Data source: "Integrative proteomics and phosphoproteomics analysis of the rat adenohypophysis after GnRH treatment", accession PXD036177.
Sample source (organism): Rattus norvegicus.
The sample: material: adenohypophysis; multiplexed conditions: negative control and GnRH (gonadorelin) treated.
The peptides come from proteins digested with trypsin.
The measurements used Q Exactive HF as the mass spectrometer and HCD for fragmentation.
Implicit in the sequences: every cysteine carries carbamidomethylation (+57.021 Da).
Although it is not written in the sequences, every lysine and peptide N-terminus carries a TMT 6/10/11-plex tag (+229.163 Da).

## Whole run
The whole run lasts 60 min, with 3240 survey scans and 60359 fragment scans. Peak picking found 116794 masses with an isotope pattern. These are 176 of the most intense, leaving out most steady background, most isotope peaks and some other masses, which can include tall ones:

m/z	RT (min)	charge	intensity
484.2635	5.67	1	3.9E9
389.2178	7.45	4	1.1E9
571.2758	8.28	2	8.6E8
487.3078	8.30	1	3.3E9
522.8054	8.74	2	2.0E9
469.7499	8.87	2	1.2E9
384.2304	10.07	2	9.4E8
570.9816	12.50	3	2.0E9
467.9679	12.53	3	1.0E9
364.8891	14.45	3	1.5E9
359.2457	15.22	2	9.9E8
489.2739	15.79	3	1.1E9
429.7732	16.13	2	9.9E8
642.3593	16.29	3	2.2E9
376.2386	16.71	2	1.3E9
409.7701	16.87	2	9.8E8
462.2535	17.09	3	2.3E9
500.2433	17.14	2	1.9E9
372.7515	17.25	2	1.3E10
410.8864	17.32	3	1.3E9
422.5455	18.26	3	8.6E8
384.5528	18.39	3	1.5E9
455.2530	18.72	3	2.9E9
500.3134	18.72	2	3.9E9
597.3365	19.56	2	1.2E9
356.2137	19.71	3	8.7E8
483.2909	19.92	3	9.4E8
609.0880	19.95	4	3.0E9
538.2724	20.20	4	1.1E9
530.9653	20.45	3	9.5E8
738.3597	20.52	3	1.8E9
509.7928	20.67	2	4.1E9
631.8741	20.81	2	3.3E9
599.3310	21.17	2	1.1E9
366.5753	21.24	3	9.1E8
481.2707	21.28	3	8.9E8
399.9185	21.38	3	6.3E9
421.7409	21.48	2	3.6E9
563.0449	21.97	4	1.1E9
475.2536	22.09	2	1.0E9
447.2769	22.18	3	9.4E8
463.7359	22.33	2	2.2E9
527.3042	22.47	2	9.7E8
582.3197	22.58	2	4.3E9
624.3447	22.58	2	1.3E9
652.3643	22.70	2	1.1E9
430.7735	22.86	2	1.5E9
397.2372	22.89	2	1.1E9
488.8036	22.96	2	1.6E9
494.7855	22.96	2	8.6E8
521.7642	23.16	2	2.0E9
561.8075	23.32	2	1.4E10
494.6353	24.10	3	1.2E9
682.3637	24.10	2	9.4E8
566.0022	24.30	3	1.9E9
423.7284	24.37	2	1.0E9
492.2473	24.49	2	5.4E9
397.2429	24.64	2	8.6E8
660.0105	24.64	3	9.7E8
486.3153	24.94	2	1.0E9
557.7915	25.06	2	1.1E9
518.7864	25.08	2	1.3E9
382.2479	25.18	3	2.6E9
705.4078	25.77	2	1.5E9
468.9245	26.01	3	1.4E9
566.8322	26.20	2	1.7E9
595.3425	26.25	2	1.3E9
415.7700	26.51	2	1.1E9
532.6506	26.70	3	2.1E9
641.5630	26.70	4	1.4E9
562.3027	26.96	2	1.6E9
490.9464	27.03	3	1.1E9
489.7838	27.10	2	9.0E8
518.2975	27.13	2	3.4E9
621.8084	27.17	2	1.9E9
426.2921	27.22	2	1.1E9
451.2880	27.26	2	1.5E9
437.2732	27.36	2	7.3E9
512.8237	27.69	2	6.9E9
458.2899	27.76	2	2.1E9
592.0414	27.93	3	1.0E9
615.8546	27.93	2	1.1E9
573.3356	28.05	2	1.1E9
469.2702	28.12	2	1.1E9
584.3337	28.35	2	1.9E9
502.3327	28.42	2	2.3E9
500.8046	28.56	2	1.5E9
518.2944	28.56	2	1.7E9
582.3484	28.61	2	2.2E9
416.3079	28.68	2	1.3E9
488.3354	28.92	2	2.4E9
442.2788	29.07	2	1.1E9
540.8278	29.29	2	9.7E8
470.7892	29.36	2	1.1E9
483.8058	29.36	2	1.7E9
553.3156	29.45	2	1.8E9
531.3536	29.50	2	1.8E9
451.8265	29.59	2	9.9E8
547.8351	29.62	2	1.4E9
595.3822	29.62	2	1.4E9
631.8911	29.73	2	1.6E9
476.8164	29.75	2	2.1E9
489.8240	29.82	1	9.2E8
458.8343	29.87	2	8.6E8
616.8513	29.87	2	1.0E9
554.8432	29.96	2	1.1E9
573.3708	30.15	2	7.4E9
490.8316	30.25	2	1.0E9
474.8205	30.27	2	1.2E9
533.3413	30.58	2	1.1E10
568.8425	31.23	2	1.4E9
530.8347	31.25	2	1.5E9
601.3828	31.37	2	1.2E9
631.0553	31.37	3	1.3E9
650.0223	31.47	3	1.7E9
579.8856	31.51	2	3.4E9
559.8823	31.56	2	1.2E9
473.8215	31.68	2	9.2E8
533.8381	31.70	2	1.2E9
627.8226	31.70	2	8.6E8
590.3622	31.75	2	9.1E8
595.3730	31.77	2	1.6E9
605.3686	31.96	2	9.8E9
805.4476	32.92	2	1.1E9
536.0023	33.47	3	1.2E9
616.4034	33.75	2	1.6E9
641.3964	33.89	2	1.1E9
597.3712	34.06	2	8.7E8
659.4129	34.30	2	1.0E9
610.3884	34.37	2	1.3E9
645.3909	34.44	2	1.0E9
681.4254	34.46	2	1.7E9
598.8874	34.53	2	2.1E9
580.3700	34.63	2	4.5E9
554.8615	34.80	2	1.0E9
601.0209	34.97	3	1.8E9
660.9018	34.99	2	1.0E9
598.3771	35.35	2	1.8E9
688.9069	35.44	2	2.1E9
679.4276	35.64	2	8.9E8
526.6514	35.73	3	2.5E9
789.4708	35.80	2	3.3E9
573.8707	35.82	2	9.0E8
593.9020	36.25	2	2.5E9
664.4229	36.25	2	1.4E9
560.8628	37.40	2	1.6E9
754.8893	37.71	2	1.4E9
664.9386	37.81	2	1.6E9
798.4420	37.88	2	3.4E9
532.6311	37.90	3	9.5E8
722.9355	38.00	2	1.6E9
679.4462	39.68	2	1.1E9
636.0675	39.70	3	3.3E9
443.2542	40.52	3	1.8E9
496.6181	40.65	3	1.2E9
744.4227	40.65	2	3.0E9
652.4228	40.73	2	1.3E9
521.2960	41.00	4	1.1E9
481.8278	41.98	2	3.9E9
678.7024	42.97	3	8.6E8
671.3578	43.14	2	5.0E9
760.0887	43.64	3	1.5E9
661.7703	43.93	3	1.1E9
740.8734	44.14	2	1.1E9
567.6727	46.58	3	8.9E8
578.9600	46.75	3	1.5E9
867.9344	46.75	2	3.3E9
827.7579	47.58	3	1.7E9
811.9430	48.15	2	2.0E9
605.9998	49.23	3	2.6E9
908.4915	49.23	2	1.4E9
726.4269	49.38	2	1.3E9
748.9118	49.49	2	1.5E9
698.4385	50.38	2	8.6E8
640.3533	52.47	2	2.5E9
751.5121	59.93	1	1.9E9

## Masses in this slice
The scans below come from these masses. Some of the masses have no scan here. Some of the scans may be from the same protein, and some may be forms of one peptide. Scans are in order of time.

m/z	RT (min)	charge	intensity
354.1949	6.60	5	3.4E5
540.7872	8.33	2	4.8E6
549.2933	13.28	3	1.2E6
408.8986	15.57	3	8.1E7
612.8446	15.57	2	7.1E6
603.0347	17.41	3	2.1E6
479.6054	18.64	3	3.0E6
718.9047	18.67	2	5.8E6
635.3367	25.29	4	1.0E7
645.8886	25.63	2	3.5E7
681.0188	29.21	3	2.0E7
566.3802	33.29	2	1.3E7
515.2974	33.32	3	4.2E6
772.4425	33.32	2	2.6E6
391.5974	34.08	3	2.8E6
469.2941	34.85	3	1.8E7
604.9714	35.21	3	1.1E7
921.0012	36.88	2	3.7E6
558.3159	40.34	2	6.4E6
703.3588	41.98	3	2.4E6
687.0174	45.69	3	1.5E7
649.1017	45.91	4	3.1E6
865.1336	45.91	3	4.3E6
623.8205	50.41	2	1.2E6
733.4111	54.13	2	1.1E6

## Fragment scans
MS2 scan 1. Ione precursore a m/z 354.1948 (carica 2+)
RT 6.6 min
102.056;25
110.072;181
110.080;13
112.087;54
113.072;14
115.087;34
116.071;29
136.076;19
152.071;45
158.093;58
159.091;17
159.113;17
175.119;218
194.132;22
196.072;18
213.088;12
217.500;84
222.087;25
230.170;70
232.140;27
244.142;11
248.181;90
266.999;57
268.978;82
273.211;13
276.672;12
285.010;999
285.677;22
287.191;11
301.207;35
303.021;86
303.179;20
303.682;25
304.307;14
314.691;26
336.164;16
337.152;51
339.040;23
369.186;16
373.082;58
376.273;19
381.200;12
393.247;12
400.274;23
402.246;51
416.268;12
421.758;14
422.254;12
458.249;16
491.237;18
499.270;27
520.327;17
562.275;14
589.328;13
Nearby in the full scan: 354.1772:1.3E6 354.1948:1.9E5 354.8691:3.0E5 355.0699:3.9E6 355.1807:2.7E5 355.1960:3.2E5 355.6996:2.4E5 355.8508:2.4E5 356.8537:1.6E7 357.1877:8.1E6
Rank 1: not identified

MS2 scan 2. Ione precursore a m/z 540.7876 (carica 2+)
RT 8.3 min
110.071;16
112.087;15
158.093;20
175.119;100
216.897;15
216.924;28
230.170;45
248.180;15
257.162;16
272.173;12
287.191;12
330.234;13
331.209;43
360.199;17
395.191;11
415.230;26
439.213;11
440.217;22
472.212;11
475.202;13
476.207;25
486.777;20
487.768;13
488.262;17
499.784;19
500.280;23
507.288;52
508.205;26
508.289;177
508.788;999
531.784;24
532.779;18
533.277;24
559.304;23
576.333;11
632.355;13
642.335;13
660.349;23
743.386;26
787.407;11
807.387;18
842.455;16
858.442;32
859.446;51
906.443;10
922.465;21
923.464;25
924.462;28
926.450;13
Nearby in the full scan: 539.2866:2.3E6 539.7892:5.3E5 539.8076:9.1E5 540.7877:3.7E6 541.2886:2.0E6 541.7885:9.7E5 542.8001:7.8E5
Rank 1: GNSATM(+15.99)VR
Assignment confidence: fairly high, 90%
Marked peaks: 112.087 immonium R-NH3; 158.093 y(1)-NH3; 175.119 y(1); 230.170 intact tag; 257.162 y(2)-NH3; 287.191 b(1); 488.262 b(3); 508.788 parent-CH4SO++; 531.784 parent-H2O++; 559.304 b(4); 632.355 a(5); 642.335 b(5)-H2O; 660.349 b(5); 743.386 b(6)-CH4SO; 807.387 b(6); 842.455 b(7)-CH4SO; 906.443 b(7)

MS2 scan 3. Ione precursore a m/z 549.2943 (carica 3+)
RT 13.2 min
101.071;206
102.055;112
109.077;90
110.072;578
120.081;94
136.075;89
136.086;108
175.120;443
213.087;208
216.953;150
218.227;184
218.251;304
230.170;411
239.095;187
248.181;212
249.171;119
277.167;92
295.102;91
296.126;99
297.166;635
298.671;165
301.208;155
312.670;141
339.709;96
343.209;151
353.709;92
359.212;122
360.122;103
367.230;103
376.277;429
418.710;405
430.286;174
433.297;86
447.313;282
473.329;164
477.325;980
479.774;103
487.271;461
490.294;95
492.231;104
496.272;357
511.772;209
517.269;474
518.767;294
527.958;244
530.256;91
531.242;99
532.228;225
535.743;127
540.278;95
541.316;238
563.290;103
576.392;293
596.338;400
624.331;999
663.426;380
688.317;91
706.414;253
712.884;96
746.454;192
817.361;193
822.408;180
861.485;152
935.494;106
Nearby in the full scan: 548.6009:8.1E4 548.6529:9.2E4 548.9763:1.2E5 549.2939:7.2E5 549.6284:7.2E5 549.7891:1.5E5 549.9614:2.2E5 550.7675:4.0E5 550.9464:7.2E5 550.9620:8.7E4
Rank 1: EQHPDM(+15.99)SVTK
Assignment confidence: high, 99%
Marked peaks: 101.071 immonium Q; 102.055 immonium E; 110.072 immonium H; 230.170 intact tag; 312.670 b(3)++; 359.212 b(1); 360.122 PDM(+15.99) internal; 376.277 y(1); 418.710 b(5)++; 477.325 y(2); 479.774 y(7)-CH4SO++; 487.271 b(2); 492.231 b(6)++; 511.772 y(7)++; 527.958 parent-CH4SO+++; 535.743 b(7)++; 576.392 y(3); 596.338 a(3); 624.331 b(3); 663.426 y(4); 861.485 y(6)-CH4SO

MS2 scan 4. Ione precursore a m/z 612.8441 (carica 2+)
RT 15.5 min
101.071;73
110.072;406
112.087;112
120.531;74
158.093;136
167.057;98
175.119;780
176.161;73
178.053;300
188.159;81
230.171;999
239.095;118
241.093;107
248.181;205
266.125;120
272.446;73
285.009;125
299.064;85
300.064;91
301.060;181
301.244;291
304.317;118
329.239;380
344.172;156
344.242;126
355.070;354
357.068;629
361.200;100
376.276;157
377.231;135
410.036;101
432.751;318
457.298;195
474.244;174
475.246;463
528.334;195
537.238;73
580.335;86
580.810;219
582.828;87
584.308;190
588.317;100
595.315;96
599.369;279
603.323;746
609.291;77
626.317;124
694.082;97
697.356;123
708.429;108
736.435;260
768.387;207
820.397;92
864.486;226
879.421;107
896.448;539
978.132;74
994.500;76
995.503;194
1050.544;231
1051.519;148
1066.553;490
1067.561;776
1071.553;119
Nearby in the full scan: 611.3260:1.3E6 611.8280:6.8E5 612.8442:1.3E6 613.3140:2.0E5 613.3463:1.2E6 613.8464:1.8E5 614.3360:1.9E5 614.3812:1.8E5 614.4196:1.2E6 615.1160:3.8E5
Rank 1: VQAAHQWR
Assignment confidence: high, 99%
Marked peaks: 101.071 immonium Q; 110.072 immonium H; 112.087 immonium R-NH3; 158.093 y(1)-NH3; 175.119 y(1); 230.171 intact tag; 301.244 a(1); 329.239 b(1); 344.172 y(2)-NH3; 361.200 y(2); 432.751 b(6)++; 457.298 b(2); 528.334 b(3); 599.369 b(4); 609.291 y(4)-NH3; 626.317 y(4); 697.356 y(5); 736.435 b(5); 768.387 y(6); 864.486 b(6); 879.421 y(7)-NH3; 896.448 y(7)

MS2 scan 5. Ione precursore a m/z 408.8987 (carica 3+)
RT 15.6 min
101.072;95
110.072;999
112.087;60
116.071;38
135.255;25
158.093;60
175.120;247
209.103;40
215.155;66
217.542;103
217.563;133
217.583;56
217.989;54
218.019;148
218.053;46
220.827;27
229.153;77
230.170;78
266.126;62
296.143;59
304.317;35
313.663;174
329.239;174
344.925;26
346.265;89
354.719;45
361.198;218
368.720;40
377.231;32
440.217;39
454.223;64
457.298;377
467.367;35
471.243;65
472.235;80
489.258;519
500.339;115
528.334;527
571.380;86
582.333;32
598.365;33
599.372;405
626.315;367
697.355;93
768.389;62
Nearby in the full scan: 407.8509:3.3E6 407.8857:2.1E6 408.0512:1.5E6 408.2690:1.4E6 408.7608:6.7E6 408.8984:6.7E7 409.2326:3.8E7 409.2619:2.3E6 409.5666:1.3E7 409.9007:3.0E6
The same neutral mass as scan 4, in a different charge state and at about the same time. Recurring here: scan 4's b(2), b(3), b(4), y(1), y(2), y(4), y(5) and y(6).
Rank 1: VQAAHQWR
Assignment confidence: high, 99%
Marked peaks: 101.072 immonium Q; 110.072 immonium H; 112.087 immonium R-NH3; 158.093 y(1)-NH3; 175.120 y(1); 209.103 AH internal; 230.170 intact tag; 266.126 HQ internal; 313.663 y(4)++; 329.239 b(1); 361.198 y(2); 368.720 b(5)++; 440.217 y(7)-NH3++; 457.298 b(2); 472.235 y(3)-NH3; 489.258 y(3); 500.339 a(3); 528.334 b(3); 571.380 a(4); 599.372 b(4); 626.315 y(4); 697.355 y(5); 768.389 y(6)

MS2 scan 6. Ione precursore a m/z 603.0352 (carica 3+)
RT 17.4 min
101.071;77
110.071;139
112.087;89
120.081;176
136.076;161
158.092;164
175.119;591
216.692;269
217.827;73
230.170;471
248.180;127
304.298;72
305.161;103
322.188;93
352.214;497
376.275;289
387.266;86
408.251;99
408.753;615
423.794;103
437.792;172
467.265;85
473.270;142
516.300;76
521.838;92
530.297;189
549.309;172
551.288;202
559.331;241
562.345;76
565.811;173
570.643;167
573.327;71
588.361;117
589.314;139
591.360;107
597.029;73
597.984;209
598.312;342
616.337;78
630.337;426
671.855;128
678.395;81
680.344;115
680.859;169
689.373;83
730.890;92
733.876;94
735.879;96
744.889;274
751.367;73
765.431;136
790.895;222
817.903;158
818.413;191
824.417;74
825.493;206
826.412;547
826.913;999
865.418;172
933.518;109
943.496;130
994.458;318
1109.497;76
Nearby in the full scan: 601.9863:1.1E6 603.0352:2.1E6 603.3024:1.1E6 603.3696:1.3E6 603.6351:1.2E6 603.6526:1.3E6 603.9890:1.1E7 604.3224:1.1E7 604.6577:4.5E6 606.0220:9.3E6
Rank 1: KVSTPASSSQK
Assignment confidence: fairly high, 90%
Marked peaks: 101.071 immonium Q; 230.170 intact tag; 376.275 y(1); 387.266 b(3)++; 437.792 b(4)++; 467.265 y(7)++; 521.838 b(6)++; 591.360 y(3); 597.029 parent-H2O+++; 678.395 y(4); 765.431 y(5); 933.518 y(7)

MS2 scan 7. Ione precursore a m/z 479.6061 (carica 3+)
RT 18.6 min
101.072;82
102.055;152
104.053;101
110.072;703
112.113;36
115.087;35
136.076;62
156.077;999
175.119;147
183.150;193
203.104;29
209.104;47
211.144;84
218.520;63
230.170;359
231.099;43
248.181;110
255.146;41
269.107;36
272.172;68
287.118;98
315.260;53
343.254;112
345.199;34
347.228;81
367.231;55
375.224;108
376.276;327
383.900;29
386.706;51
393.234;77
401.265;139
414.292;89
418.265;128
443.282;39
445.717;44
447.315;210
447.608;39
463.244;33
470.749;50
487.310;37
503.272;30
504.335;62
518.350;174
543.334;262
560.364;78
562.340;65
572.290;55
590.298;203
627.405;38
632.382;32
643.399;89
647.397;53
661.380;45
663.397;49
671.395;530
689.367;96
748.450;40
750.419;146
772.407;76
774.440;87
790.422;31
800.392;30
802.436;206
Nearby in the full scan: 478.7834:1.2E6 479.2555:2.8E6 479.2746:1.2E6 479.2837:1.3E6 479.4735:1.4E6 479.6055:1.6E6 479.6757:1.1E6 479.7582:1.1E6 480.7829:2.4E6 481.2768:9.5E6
Rank 1: EGSSVTEAAK
Assignment confidence: high, 99%
Marked peaks: 102.055 immonium E; 230.170 intact tag; 376.276 y(1); 447.315 y(2); 503.272 b(3); 518.350 y(3); 572.290 b(4)-H2O; 590.298 b(4); 647.397 y(4); 689.367 b(5); 748.450 y(5); 772.407 b(6)-H2O; 790.422 b(6)

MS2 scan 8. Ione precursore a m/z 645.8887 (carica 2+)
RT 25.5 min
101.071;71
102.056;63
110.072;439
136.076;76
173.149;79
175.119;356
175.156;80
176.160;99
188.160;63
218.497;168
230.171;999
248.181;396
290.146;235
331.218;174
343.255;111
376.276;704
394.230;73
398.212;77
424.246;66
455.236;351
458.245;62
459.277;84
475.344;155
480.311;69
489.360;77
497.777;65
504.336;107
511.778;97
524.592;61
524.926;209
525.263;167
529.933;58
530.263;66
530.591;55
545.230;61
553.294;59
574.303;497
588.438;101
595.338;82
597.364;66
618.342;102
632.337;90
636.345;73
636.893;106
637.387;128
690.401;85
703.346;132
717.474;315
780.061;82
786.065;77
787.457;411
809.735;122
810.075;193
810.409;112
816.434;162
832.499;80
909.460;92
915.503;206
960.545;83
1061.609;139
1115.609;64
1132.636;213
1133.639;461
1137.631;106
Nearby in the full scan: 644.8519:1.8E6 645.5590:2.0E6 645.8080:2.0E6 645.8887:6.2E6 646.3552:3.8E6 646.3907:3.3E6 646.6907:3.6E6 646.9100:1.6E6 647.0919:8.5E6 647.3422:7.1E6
Rank 1: TQDELVK
Assignment confidence: high, 99%
Marked peaks: 101.071 immonium Q; 102.056 immonium E; 230.171 intact tag; 331.218 b(1); 376.276 y(1); 459.277 b(2); 475.344 y(2); 574.303 b(3); 703.346 b(4); 717.474 y(4); 816.434 b(5); 832.499 y(5); 915.503 b(6)

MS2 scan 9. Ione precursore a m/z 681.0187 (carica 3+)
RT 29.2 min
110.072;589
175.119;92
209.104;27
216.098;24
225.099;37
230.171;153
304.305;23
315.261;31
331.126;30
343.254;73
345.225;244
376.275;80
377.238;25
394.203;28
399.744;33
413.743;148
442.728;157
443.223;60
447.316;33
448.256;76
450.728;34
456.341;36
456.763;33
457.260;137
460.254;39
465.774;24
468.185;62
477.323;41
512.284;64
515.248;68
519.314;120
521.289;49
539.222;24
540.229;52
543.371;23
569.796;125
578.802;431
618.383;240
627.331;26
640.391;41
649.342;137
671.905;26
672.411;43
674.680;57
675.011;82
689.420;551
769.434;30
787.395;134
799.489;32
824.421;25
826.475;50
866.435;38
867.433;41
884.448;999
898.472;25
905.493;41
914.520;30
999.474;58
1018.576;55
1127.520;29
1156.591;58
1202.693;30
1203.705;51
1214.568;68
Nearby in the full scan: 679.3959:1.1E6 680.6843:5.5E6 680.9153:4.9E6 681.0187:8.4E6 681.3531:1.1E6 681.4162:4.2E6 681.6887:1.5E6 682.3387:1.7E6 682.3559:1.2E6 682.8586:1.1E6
Rank 1: FAAVAHSQDPPTEDGLR at M+1
Assignment confidence: high, 99%
Marked peaks: 110.072 immonium H; 175.119 y(1); 209.104 AH internal; 216.098 SQ internal; 225.099 HS internal; 230.171 intact tag; 331.126 SQD internal; 345.225 y(3); 377.238 b(1); 394.203 y(7)++; 413.743 b(6)++; 442.728 y(8)++; 443.223 y(4)-NH3; 448.256 b(7)-H2O++; 457.260 b(7)++; 460.254 y(4); 468.185 HSQD internal; 512.284 b(8)-H2O++; 519.314 b(3); 521.289 b(8)++; 540.229 PPTED internal; 569.796 b(9)-H2O++; 578.802 b(9)++; 618.383 b(4); 627.331 b(10)++; 674.680 parent-H2O+++; 675.011 parent-NH3+++; 689.420 b(5); 787.395 y(7); 826.475 b(6); 866.435 y(8)-H2O; 867.433 y(8)-H2O M+1; 884.448 y(8); 999.474 y(9); 1156.591 b(9); 1214.568 y(11)

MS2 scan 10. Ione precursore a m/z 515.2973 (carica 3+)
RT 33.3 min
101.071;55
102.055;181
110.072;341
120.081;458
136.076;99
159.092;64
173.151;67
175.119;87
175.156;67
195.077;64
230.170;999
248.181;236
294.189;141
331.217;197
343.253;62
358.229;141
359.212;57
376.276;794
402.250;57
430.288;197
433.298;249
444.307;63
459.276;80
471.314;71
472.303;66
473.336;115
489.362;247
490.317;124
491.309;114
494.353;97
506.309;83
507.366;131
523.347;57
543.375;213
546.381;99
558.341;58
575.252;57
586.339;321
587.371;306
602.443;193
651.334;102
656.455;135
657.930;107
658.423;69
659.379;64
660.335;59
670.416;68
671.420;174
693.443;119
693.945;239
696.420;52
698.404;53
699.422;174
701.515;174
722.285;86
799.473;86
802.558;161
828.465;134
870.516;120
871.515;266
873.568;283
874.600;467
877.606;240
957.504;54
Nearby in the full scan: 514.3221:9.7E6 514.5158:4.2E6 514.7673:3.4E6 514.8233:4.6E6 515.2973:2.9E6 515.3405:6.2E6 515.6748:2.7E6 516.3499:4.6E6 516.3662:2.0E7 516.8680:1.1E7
Rank 1: ELNIEEPNK
Assignment confidence: high, 99%
Marked peaks: 102.055 immonium E; 230.170 intact tag; 294.189 y(3)++; 331.217 a(1); 359.212 b(1); 376.276 y(1); 490.317 y(2); 558.341 a(3); 586.339 b(3); 587.371 y(3); 698.404 y(4)-H2O; 699.422 b(4); 828.465 b(5); 957.504 b(6)

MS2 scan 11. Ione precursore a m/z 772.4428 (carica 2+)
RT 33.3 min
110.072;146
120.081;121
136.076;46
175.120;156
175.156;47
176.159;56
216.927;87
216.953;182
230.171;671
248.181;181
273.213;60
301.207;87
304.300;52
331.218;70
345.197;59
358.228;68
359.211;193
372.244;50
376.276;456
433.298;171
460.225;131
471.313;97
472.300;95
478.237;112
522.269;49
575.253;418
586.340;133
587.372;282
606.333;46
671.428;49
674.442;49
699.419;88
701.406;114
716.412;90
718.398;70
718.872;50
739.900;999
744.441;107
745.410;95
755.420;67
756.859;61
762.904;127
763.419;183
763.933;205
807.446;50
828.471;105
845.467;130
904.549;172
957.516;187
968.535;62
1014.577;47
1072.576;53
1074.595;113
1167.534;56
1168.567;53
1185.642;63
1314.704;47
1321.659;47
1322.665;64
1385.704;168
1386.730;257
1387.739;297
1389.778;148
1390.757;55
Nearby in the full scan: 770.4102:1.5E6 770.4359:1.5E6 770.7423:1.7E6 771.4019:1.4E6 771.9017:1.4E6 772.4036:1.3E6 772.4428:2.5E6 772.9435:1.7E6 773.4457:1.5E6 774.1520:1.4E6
The same neutral mass as scan 10, at another charge and at about the same time. Recurring here: scan 10's b(1), b(3), b(4), b(5), b(6), y(1) and y(3).
Rank 1: ELNIEEPNK
Assignment confidence: high, 99%
Marked peaks: 230.171 intact tag; 331.218 a(1); 359.211 b(1); 376.276 y(1); 472.300 b(2); 586.340 b(3); 587.372 y(3); 671.428 a(4); 699.419 b(4); 716.412 y(4); 763.933 parent-NH3++; 828.471 b(5); 845.467 y(5); 957.516 b(6); 1072.576 y(7)

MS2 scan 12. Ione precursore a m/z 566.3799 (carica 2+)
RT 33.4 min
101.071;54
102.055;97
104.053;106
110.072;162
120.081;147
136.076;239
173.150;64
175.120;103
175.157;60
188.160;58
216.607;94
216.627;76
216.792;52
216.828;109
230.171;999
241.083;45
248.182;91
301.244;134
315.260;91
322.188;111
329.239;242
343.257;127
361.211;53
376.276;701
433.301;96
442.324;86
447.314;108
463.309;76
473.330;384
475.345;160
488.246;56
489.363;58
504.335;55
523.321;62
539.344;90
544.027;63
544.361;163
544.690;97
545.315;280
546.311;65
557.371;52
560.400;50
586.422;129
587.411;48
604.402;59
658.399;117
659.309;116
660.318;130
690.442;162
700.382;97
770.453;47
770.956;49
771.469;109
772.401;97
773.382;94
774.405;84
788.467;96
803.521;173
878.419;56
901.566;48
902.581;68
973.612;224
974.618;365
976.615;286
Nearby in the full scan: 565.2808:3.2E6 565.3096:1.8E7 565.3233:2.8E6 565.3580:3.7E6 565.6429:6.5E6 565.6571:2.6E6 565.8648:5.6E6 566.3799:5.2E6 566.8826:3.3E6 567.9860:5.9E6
Rank 1: VIGGISK
Assignment confidence: low, 60%
Competing matches: VLVGGTK (very low, 25%); VLASVGK (very low, 5%)
Marked peaks (top candidate): 230.171 intact tag; 301.244 a(1); 329.239 b(1); 376.276 y(1); 442.324 b(2); 463.309 y(2); 557.371 parent-H2O++; 690.442 y(5); 803.521 y(6)

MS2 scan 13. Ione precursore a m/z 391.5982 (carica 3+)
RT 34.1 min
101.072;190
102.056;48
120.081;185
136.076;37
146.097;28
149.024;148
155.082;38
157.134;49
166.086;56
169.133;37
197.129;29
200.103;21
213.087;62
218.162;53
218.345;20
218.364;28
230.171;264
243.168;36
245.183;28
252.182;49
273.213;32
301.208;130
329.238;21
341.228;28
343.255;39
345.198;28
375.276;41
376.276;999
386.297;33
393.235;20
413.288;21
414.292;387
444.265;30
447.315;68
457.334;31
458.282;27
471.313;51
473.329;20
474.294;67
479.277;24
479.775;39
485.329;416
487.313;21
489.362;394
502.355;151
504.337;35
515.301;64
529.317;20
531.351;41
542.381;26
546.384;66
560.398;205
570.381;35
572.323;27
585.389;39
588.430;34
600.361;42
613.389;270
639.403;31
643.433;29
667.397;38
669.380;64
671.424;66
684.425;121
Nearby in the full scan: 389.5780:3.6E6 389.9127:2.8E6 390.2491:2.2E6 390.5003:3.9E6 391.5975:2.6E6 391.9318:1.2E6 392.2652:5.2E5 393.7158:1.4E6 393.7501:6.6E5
Rank 1: ALAQAIK
Assignment confidence: fairly high, 90%
Competing matches: ALAQALK (very low, 5%)
Marked peaks (top candidate): 101.072 immonium Q; 200.103 AQ internal; 230.171 intact tag; 245.183 y(2)++; 273.213 a(1); 301.208 b(1); 376.276 y(1); 386.297 a(2); 414.292 b(2); 457.334 a(3); 485.329 b(3); 489.362 y(2); 560.398 y(3); 585.389 a(4); 613.389 b(4); 667.397 b(5)-NH3; 671.424 y(4)-NH3; 684.425 b(5)

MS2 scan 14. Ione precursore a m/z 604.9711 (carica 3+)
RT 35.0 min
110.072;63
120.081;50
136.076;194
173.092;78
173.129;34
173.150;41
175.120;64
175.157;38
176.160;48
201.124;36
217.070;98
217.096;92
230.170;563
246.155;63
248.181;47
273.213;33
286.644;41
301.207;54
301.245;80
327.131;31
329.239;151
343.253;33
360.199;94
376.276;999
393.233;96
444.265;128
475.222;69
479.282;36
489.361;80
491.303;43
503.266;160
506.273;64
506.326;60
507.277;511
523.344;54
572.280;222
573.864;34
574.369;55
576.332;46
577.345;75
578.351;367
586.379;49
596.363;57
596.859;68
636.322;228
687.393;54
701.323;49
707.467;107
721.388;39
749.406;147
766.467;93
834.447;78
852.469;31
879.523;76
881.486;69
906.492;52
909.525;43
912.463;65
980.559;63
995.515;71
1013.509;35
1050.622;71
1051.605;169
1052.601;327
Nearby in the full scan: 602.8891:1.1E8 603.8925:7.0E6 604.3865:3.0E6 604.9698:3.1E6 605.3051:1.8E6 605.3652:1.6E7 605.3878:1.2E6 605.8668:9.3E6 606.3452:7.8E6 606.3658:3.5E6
Rank 1: YQDLYTVEPN(+0.98)NAR
Assignment confidence: high, 98%
Marked peaks: 136.076 immonium Y; 175.120 y(1); 230.170 intact tag; 246.155 y(2); 286.644 y(5)++; 327.131 PN(+0.98)N internal; 360.199 y(3); 393.233 b(1); 475.222 y(4); 572.280 y(5); 636.322 b(3); 701.323 y(6); 749.406 b(4); 912.463 b(5); 995.515 b(6)-H2O; 1013.509 b(6)

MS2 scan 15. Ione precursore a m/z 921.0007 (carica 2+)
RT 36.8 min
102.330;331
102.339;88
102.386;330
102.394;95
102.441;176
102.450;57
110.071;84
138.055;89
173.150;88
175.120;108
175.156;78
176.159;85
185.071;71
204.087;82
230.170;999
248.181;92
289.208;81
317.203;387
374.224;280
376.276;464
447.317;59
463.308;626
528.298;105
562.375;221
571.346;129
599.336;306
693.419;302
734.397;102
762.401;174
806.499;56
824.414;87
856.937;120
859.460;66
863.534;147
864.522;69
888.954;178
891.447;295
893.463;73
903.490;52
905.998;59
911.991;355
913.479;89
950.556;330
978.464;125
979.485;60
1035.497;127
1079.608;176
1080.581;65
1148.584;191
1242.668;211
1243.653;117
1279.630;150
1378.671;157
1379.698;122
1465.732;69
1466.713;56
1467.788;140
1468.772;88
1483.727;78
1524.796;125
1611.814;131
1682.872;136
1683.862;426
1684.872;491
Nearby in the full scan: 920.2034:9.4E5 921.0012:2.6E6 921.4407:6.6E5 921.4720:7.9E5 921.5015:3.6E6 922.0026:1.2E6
Rank 1: SGPGAYESGIMVSK
Assignment confidence: high, 99%
Marked peaks: 230.170 intact tag; 289.208 a(1); 317.203 b(1); 374.224 b(2); 376.276 y(1); 463.308 y(2); 528.298 b(4); 562.375 y(3); 599.336 b(5); 693.419 y(4); 734.397 y(12)++; 762.401 b(6); 806.499 y(5); 863.534 y(6); 891.447 b(7); 911.991 parent-H2O++; 950.556 y(7); 978.464 b(8); 1035.497 b(9); 1079.608 y(8); 1148.584 b(10); 1242.668 y(9); 1279.630 b(11); 1378.671 b(12); 1465.732 b(13); 1467.788 y(12); 1524.796 y(13)

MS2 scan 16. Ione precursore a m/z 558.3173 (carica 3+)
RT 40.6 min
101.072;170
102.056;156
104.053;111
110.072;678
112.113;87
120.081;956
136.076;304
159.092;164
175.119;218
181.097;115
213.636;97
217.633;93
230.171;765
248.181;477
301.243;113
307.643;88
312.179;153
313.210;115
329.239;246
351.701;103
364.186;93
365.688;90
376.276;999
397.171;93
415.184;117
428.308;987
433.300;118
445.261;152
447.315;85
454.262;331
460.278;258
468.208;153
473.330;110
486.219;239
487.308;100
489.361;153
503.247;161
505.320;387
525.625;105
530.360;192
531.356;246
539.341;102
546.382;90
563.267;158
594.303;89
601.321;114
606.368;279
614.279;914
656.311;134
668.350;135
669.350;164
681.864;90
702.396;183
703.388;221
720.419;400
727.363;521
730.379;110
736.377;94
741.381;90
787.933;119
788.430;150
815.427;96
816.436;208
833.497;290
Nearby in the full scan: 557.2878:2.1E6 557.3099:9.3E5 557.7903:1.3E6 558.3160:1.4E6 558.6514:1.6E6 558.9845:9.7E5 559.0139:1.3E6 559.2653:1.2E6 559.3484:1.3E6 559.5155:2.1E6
Rank 1: none found

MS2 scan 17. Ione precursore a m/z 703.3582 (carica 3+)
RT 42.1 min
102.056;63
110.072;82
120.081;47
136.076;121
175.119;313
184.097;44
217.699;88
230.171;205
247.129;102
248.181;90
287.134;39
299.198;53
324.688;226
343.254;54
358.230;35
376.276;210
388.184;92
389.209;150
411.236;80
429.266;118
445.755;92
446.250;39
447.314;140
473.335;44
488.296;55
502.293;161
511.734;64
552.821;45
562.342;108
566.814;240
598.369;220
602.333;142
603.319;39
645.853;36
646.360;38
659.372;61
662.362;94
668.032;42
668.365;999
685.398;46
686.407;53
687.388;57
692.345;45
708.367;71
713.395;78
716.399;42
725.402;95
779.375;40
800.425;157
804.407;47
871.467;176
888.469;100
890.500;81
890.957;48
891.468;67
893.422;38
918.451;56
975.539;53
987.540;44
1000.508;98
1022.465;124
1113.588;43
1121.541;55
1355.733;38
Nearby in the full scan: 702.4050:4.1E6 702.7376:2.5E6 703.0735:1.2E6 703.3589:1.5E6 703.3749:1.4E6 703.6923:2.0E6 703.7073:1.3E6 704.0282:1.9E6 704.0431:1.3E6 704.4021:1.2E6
Rank 1: EDFASNEVVYYN(+0.98)AK
Assignment confidence: high, 99%
Marked peaks: 102.056 immonium E; 120.081 immonium F; 136.076 immonium Y; 230.171 intact tag; 376.276 y(1); 446.250 a(2); 447.314 y(2); 562.342 y(3); 692.345 b(4); 725.402 y(4); 779.375 b(5); 888.469 y(5); 893.422 b(6); 987.540 y(6); 1022.465 b(7); 1121.541 b(8)

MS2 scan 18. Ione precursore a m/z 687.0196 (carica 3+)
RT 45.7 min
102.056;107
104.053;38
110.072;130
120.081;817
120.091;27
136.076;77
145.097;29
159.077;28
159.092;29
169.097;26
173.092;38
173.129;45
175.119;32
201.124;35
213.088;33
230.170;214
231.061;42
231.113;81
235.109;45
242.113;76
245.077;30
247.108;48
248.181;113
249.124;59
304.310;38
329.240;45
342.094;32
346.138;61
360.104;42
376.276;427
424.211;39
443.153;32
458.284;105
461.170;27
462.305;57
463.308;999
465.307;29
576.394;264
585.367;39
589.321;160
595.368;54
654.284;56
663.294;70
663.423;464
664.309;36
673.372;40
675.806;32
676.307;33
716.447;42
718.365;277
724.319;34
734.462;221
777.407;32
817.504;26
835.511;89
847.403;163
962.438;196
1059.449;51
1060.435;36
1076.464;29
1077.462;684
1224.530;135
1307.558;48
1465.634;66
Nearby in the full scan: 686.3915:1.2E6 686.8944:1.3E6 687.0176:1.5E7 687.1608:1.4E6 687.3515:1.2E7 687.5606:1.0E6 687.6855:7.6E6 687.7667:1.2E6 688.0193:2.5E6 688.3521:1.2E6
Rank 1: VEMEEDDFTASLSK
Assignment confidence: high, 99%
Marked peaks: 102.056 immonium E; 104.053 immonium M; 120.081 immonium F; 145.097 TA-CO internal; 159.077 AS internal; 173.092 TA internal; 173.129 SL-CO internal; 201.124 SL internal; 230.170 intact tag; 231.061 DD internal; 231.113 FT-H2O internal; 245.077 ED internal; 249.124 FT internal; 329.240 b(1); 342.094 EDD-H2O internal; 360.104 EDD internal; 376.276 y(1); 458.284 b(2); 463.308 y(2); 576.394 y(3); 589.321 b(3); 663.423 y(4); 716.447 y(5)-H2O; 718.365 b(4); 734.462 y(5); 817.504 y(6)-H2O; 835.511 y(6); 847.403 b(5); 962.438 b(6); 1059.449 b(7)-H2O; 1077.462 b(7); 1224.530 b(8); 1307.558 b(9)-H2O; 1465.634 b(11)-H2O

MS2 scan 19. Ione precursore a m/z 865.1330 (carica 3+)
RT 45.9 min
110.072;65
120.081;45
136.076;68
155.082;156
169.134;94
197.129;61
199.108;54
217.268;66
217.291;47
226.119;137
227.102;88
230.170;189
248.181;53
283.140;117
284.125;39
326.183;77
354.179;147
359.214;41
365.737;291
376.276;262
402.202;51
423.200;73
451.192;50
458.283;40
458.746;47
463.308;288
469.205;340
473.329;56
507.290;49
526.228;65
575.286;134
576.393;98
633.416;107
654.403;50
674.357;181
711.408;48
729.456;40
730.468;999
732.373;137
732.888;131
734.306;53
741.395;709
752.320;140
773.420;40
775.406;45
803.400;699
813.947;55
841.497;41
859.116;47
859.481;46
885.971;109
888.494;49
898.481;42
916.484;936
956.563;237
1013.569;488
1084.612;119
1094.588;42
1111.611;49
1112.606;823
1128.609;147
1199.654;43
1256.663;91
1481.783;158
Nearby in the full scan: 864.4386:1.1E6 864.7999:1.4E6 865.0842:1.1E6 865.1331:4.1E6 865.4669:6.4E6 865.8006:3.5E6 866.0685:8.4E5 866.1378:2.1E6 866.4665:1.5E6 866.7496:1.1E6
Rank 1: ESEVELPVPGAGADGPEPGLSK
Assignment confidence: high, 99%
Marked peaks: 155.082 PG internal; 169.134 PV-CO internal; 197.129 PV internal; 199.108 PE-CO internal; 226.119 PGA internal; 227.102 PE internal; 230.170 intact tag; 283.140 PGAG internal; 284.125 GPE internal; 354.179 PGAGA internal; 359.214 b(1); 365.737 y(5)++; 376.276 y(1); 463.308 y(2); 469.205 PGAGAD internal; 575.286 b(3); 576.393 y(3); 633.416 y(4); 674.357 b(4); 730.468 y(5); 732.888 y(14)-NH3++; 741.395 y(14)++; 775.406 a(5); 803.400 b(5); 841.497 y(6)-H2O; 888.494 a(6); 898.481 b(6)-H2O; 916.484 b(6); 956.563 y(7); 1084.612 a(8); 1094.588 b(8)-H2O; 1112.606 b(8); 1128.609 y(9); 1199.654 y(10); 1256.663 y(11); 1481.783 y(14)

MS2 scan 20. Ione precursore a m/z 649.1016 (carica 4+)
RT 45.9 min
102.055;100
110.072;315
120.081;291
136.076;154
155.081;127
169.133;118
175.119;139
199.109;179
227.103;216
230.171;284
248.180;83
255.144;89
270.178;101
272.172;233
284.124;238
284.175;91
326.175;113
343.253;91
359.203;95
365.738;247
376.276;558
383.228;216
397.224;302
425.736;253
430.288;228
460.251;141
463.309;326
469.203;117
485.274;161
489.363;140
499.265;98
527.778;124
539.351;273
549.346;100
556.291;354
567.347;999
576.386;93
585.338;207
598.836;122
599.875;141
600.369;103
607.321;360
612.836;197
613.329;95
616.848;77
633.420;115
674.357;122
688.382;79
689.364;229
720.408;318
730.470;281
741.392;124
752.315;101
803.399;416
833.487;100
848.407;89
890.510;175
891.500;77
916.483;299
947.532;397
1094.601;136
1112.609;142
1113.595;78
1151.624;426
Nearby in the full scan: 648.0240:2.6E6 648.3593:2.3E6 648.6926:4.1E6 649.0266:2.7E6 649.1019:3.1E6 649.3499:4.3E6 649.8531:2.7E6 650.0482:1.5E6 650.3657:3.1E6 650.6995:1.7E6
Same neutral mass as scan 19, in a different charge state and at about the same time. The peaks in common include scan 19's b(6), b(8), y(1), y(2), y(4), y(5), y(5)++ and y(14)++.
Rank 1: ESEVELPVPGAGADGPEPGLSK
Assignment confidence: fairly high, 90%
Marked peaks: 102.055 immonium E; 230.171 intact tag; 284.124 GPE internal; 365.738 y(5)++; 376.276 y(1); 463.309 y(2); 469.203 PGAGAD internal; 556.291 y(9)-NH3++; 633.420 y(4); 674.357 b(4); 730.470 y(5); 741.392 y(14)++; 803.399 b(5); 916.483 b(6); 1094.601 b(8)-H2O; 1112.609 b(8)

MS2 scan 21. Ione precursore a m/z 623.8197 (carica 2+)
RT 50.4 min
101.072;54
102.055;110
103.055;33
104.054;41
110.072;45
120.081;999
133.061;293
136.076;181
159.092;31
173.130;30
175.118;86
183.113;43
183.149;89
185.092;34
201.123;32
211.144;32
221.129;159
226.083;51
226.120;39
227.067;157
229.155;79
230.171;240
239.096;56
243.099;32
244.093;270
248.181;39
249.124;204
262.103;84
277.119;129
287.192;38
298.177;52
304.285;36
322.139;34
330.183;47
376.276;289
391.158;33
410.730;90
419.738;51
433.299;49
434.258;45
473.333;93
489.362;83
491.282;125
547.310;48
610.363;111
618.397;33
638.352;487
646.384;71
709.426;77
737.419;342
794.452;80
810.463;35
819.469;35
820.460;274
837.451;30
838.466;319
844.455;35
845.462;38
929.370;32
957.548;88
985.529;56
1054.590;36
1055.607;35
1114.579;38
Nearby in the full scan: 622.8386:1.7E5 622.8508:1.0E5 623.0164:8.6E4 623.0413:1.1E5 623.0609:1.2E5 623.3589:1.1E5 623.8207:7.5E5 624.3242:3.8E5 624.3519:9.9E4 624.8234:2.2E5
Rank 1: GFGFVTFEN
Assignment confidence: high, 99%
Marked peaks: 102.055 immonium E; 120.081 immonium F; 133.061 y(1); 173.130 VT-CO internal; 183.113 VT-H2O internal; 201.123 VT internal; 221.129 TF-CO internal; 230.171 intact tag; 244.093 y(2)-H2O; 249.124 TF internal; 262.103 y(2); 277.119 FE internal; 287.192 b(1); 391.158 y(3)-H2O; 434.258 b(2); 491.282 b(3); 638.352 b(4); 709.426 a(5); 737.419 b(5); 820.460 b(6)-H2O; 838.466 b(6); 985.529 b(7); 1114.579 b(8)

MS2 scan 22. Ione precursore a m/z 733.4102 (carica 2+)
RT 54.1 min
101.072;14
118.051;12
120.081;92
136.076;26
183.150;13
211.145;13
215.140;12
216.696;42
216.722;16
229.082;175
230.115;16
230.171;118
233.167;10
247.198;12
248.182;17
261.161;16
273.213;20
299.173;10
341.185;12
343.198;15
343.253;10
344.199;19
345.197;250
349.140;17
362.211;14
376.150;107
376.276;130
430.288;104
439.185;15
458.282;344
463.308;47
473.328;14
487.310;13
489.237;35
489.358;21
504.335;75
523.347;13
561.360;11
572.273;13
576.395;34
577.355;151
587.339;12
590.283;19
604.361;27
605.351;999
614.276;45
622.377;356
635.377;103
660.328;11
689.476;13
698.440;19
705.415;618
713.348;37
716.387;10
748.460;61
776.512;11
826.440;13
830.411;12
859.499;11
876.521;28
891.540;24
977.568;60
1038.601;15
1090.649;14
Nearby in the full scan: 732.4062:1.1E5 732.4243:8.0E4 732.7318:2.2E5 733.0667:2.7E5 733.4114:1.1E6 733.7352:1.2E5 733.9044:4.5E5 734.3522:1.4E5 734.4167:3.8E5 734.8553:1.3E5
Rank 1: none found

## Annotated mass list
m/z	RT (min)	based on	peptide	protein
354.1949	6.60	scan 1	unlabelled	-
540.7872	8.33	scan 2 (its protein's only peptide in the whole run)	GNSATM(+15.99)VR	Slc25a42 (rests on one peptide)
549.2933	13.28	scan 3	EQHPDM(+15.99)SVTK	Epb41l3
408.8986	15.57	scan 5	VQAAHQWR	Cacna2d1
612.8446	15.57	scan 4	VQAAHQWR	Cacna2d1
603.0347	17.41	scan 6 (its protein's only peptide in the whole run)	KVSTPASSSQK	Vps72 (rests on one peptide)
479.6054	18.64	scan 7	EGSSVTEAAK	Epb41l3
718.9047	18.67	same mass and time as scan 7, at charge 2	EGSSVTEAAK	Epb41l3
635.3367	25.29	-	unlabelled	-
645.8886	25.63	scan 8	TQDELVK	Epb41l3
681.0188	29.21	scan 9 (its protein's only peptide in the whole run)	FAAVAHSQDPPTEDGLR at M+1	Mfsd10 (rests on one peptide)
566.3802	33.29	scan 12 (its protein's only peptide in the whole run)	VIGGISK (uncertain)	Mfsd10, if the peptide is right (rests on one peptide)
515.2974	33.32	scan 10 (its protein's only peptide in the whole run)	ELNIEEPNK	Map4 (rests on one peptide)
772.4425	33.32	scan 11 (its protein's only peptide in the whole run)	ELNIEEPNK	Map4 (rests on one peptide)
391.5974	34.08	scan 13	ALAQAIK	Epb41l3 (or a close relative)
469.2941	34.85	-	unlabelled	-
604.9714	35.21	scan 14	YQDLYTVEPN(+0.98)NAR	Cacna2d1
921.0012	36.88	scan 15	SGPGAYESGIMVSK	Cacna2d1
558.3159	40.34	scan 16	unlabelled	-
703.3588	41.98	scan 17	EDFASNEVVYYN(+0.98)AK	Cacna2d1
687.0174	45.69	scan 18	VEMEEDDFTASLSK	Cacna2d1
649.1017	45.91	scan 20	ESEVELPVPGAGADGPEPGLSK	Rbfox2
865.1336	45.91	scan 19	ESEVELPVPGAGADGPEPGLSK	Rbfox2
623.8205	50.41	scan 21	GFGFVTFEN	Rbfox2 (or a close relative)
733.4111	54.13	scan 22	unlabelled	-

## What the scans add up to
- Scans 3, 7, 8 and 13: 4 peptides of Erythrocyte membrane protein band 4.1-like 3 (Epb41l3, A6KF70). These scans cover residues 740-746, 913-922, 1070-1076 and 1080-1089 of its 1105 residues. 1 of the peptides could also come from a close relative.
- Scans 4, 5, 14, 15, 17 and 18: 5 peptides of Voltage-dependent calcium channel subunit alpha-2/delta-1 (Cacna2d1, P54290). These scans cover residues 64-76, 107-128, 771-784 and 946-959 of its 1091 residues.
- Scans 19, 20 and 21: 2 peptides of RNA binding protein fox-1 homolog 2 (Rbfox2, A1A5R1). These scans cover residues 26-47 and 203-211 of its 432 residues. 1 of the peptides could also come from a close relative.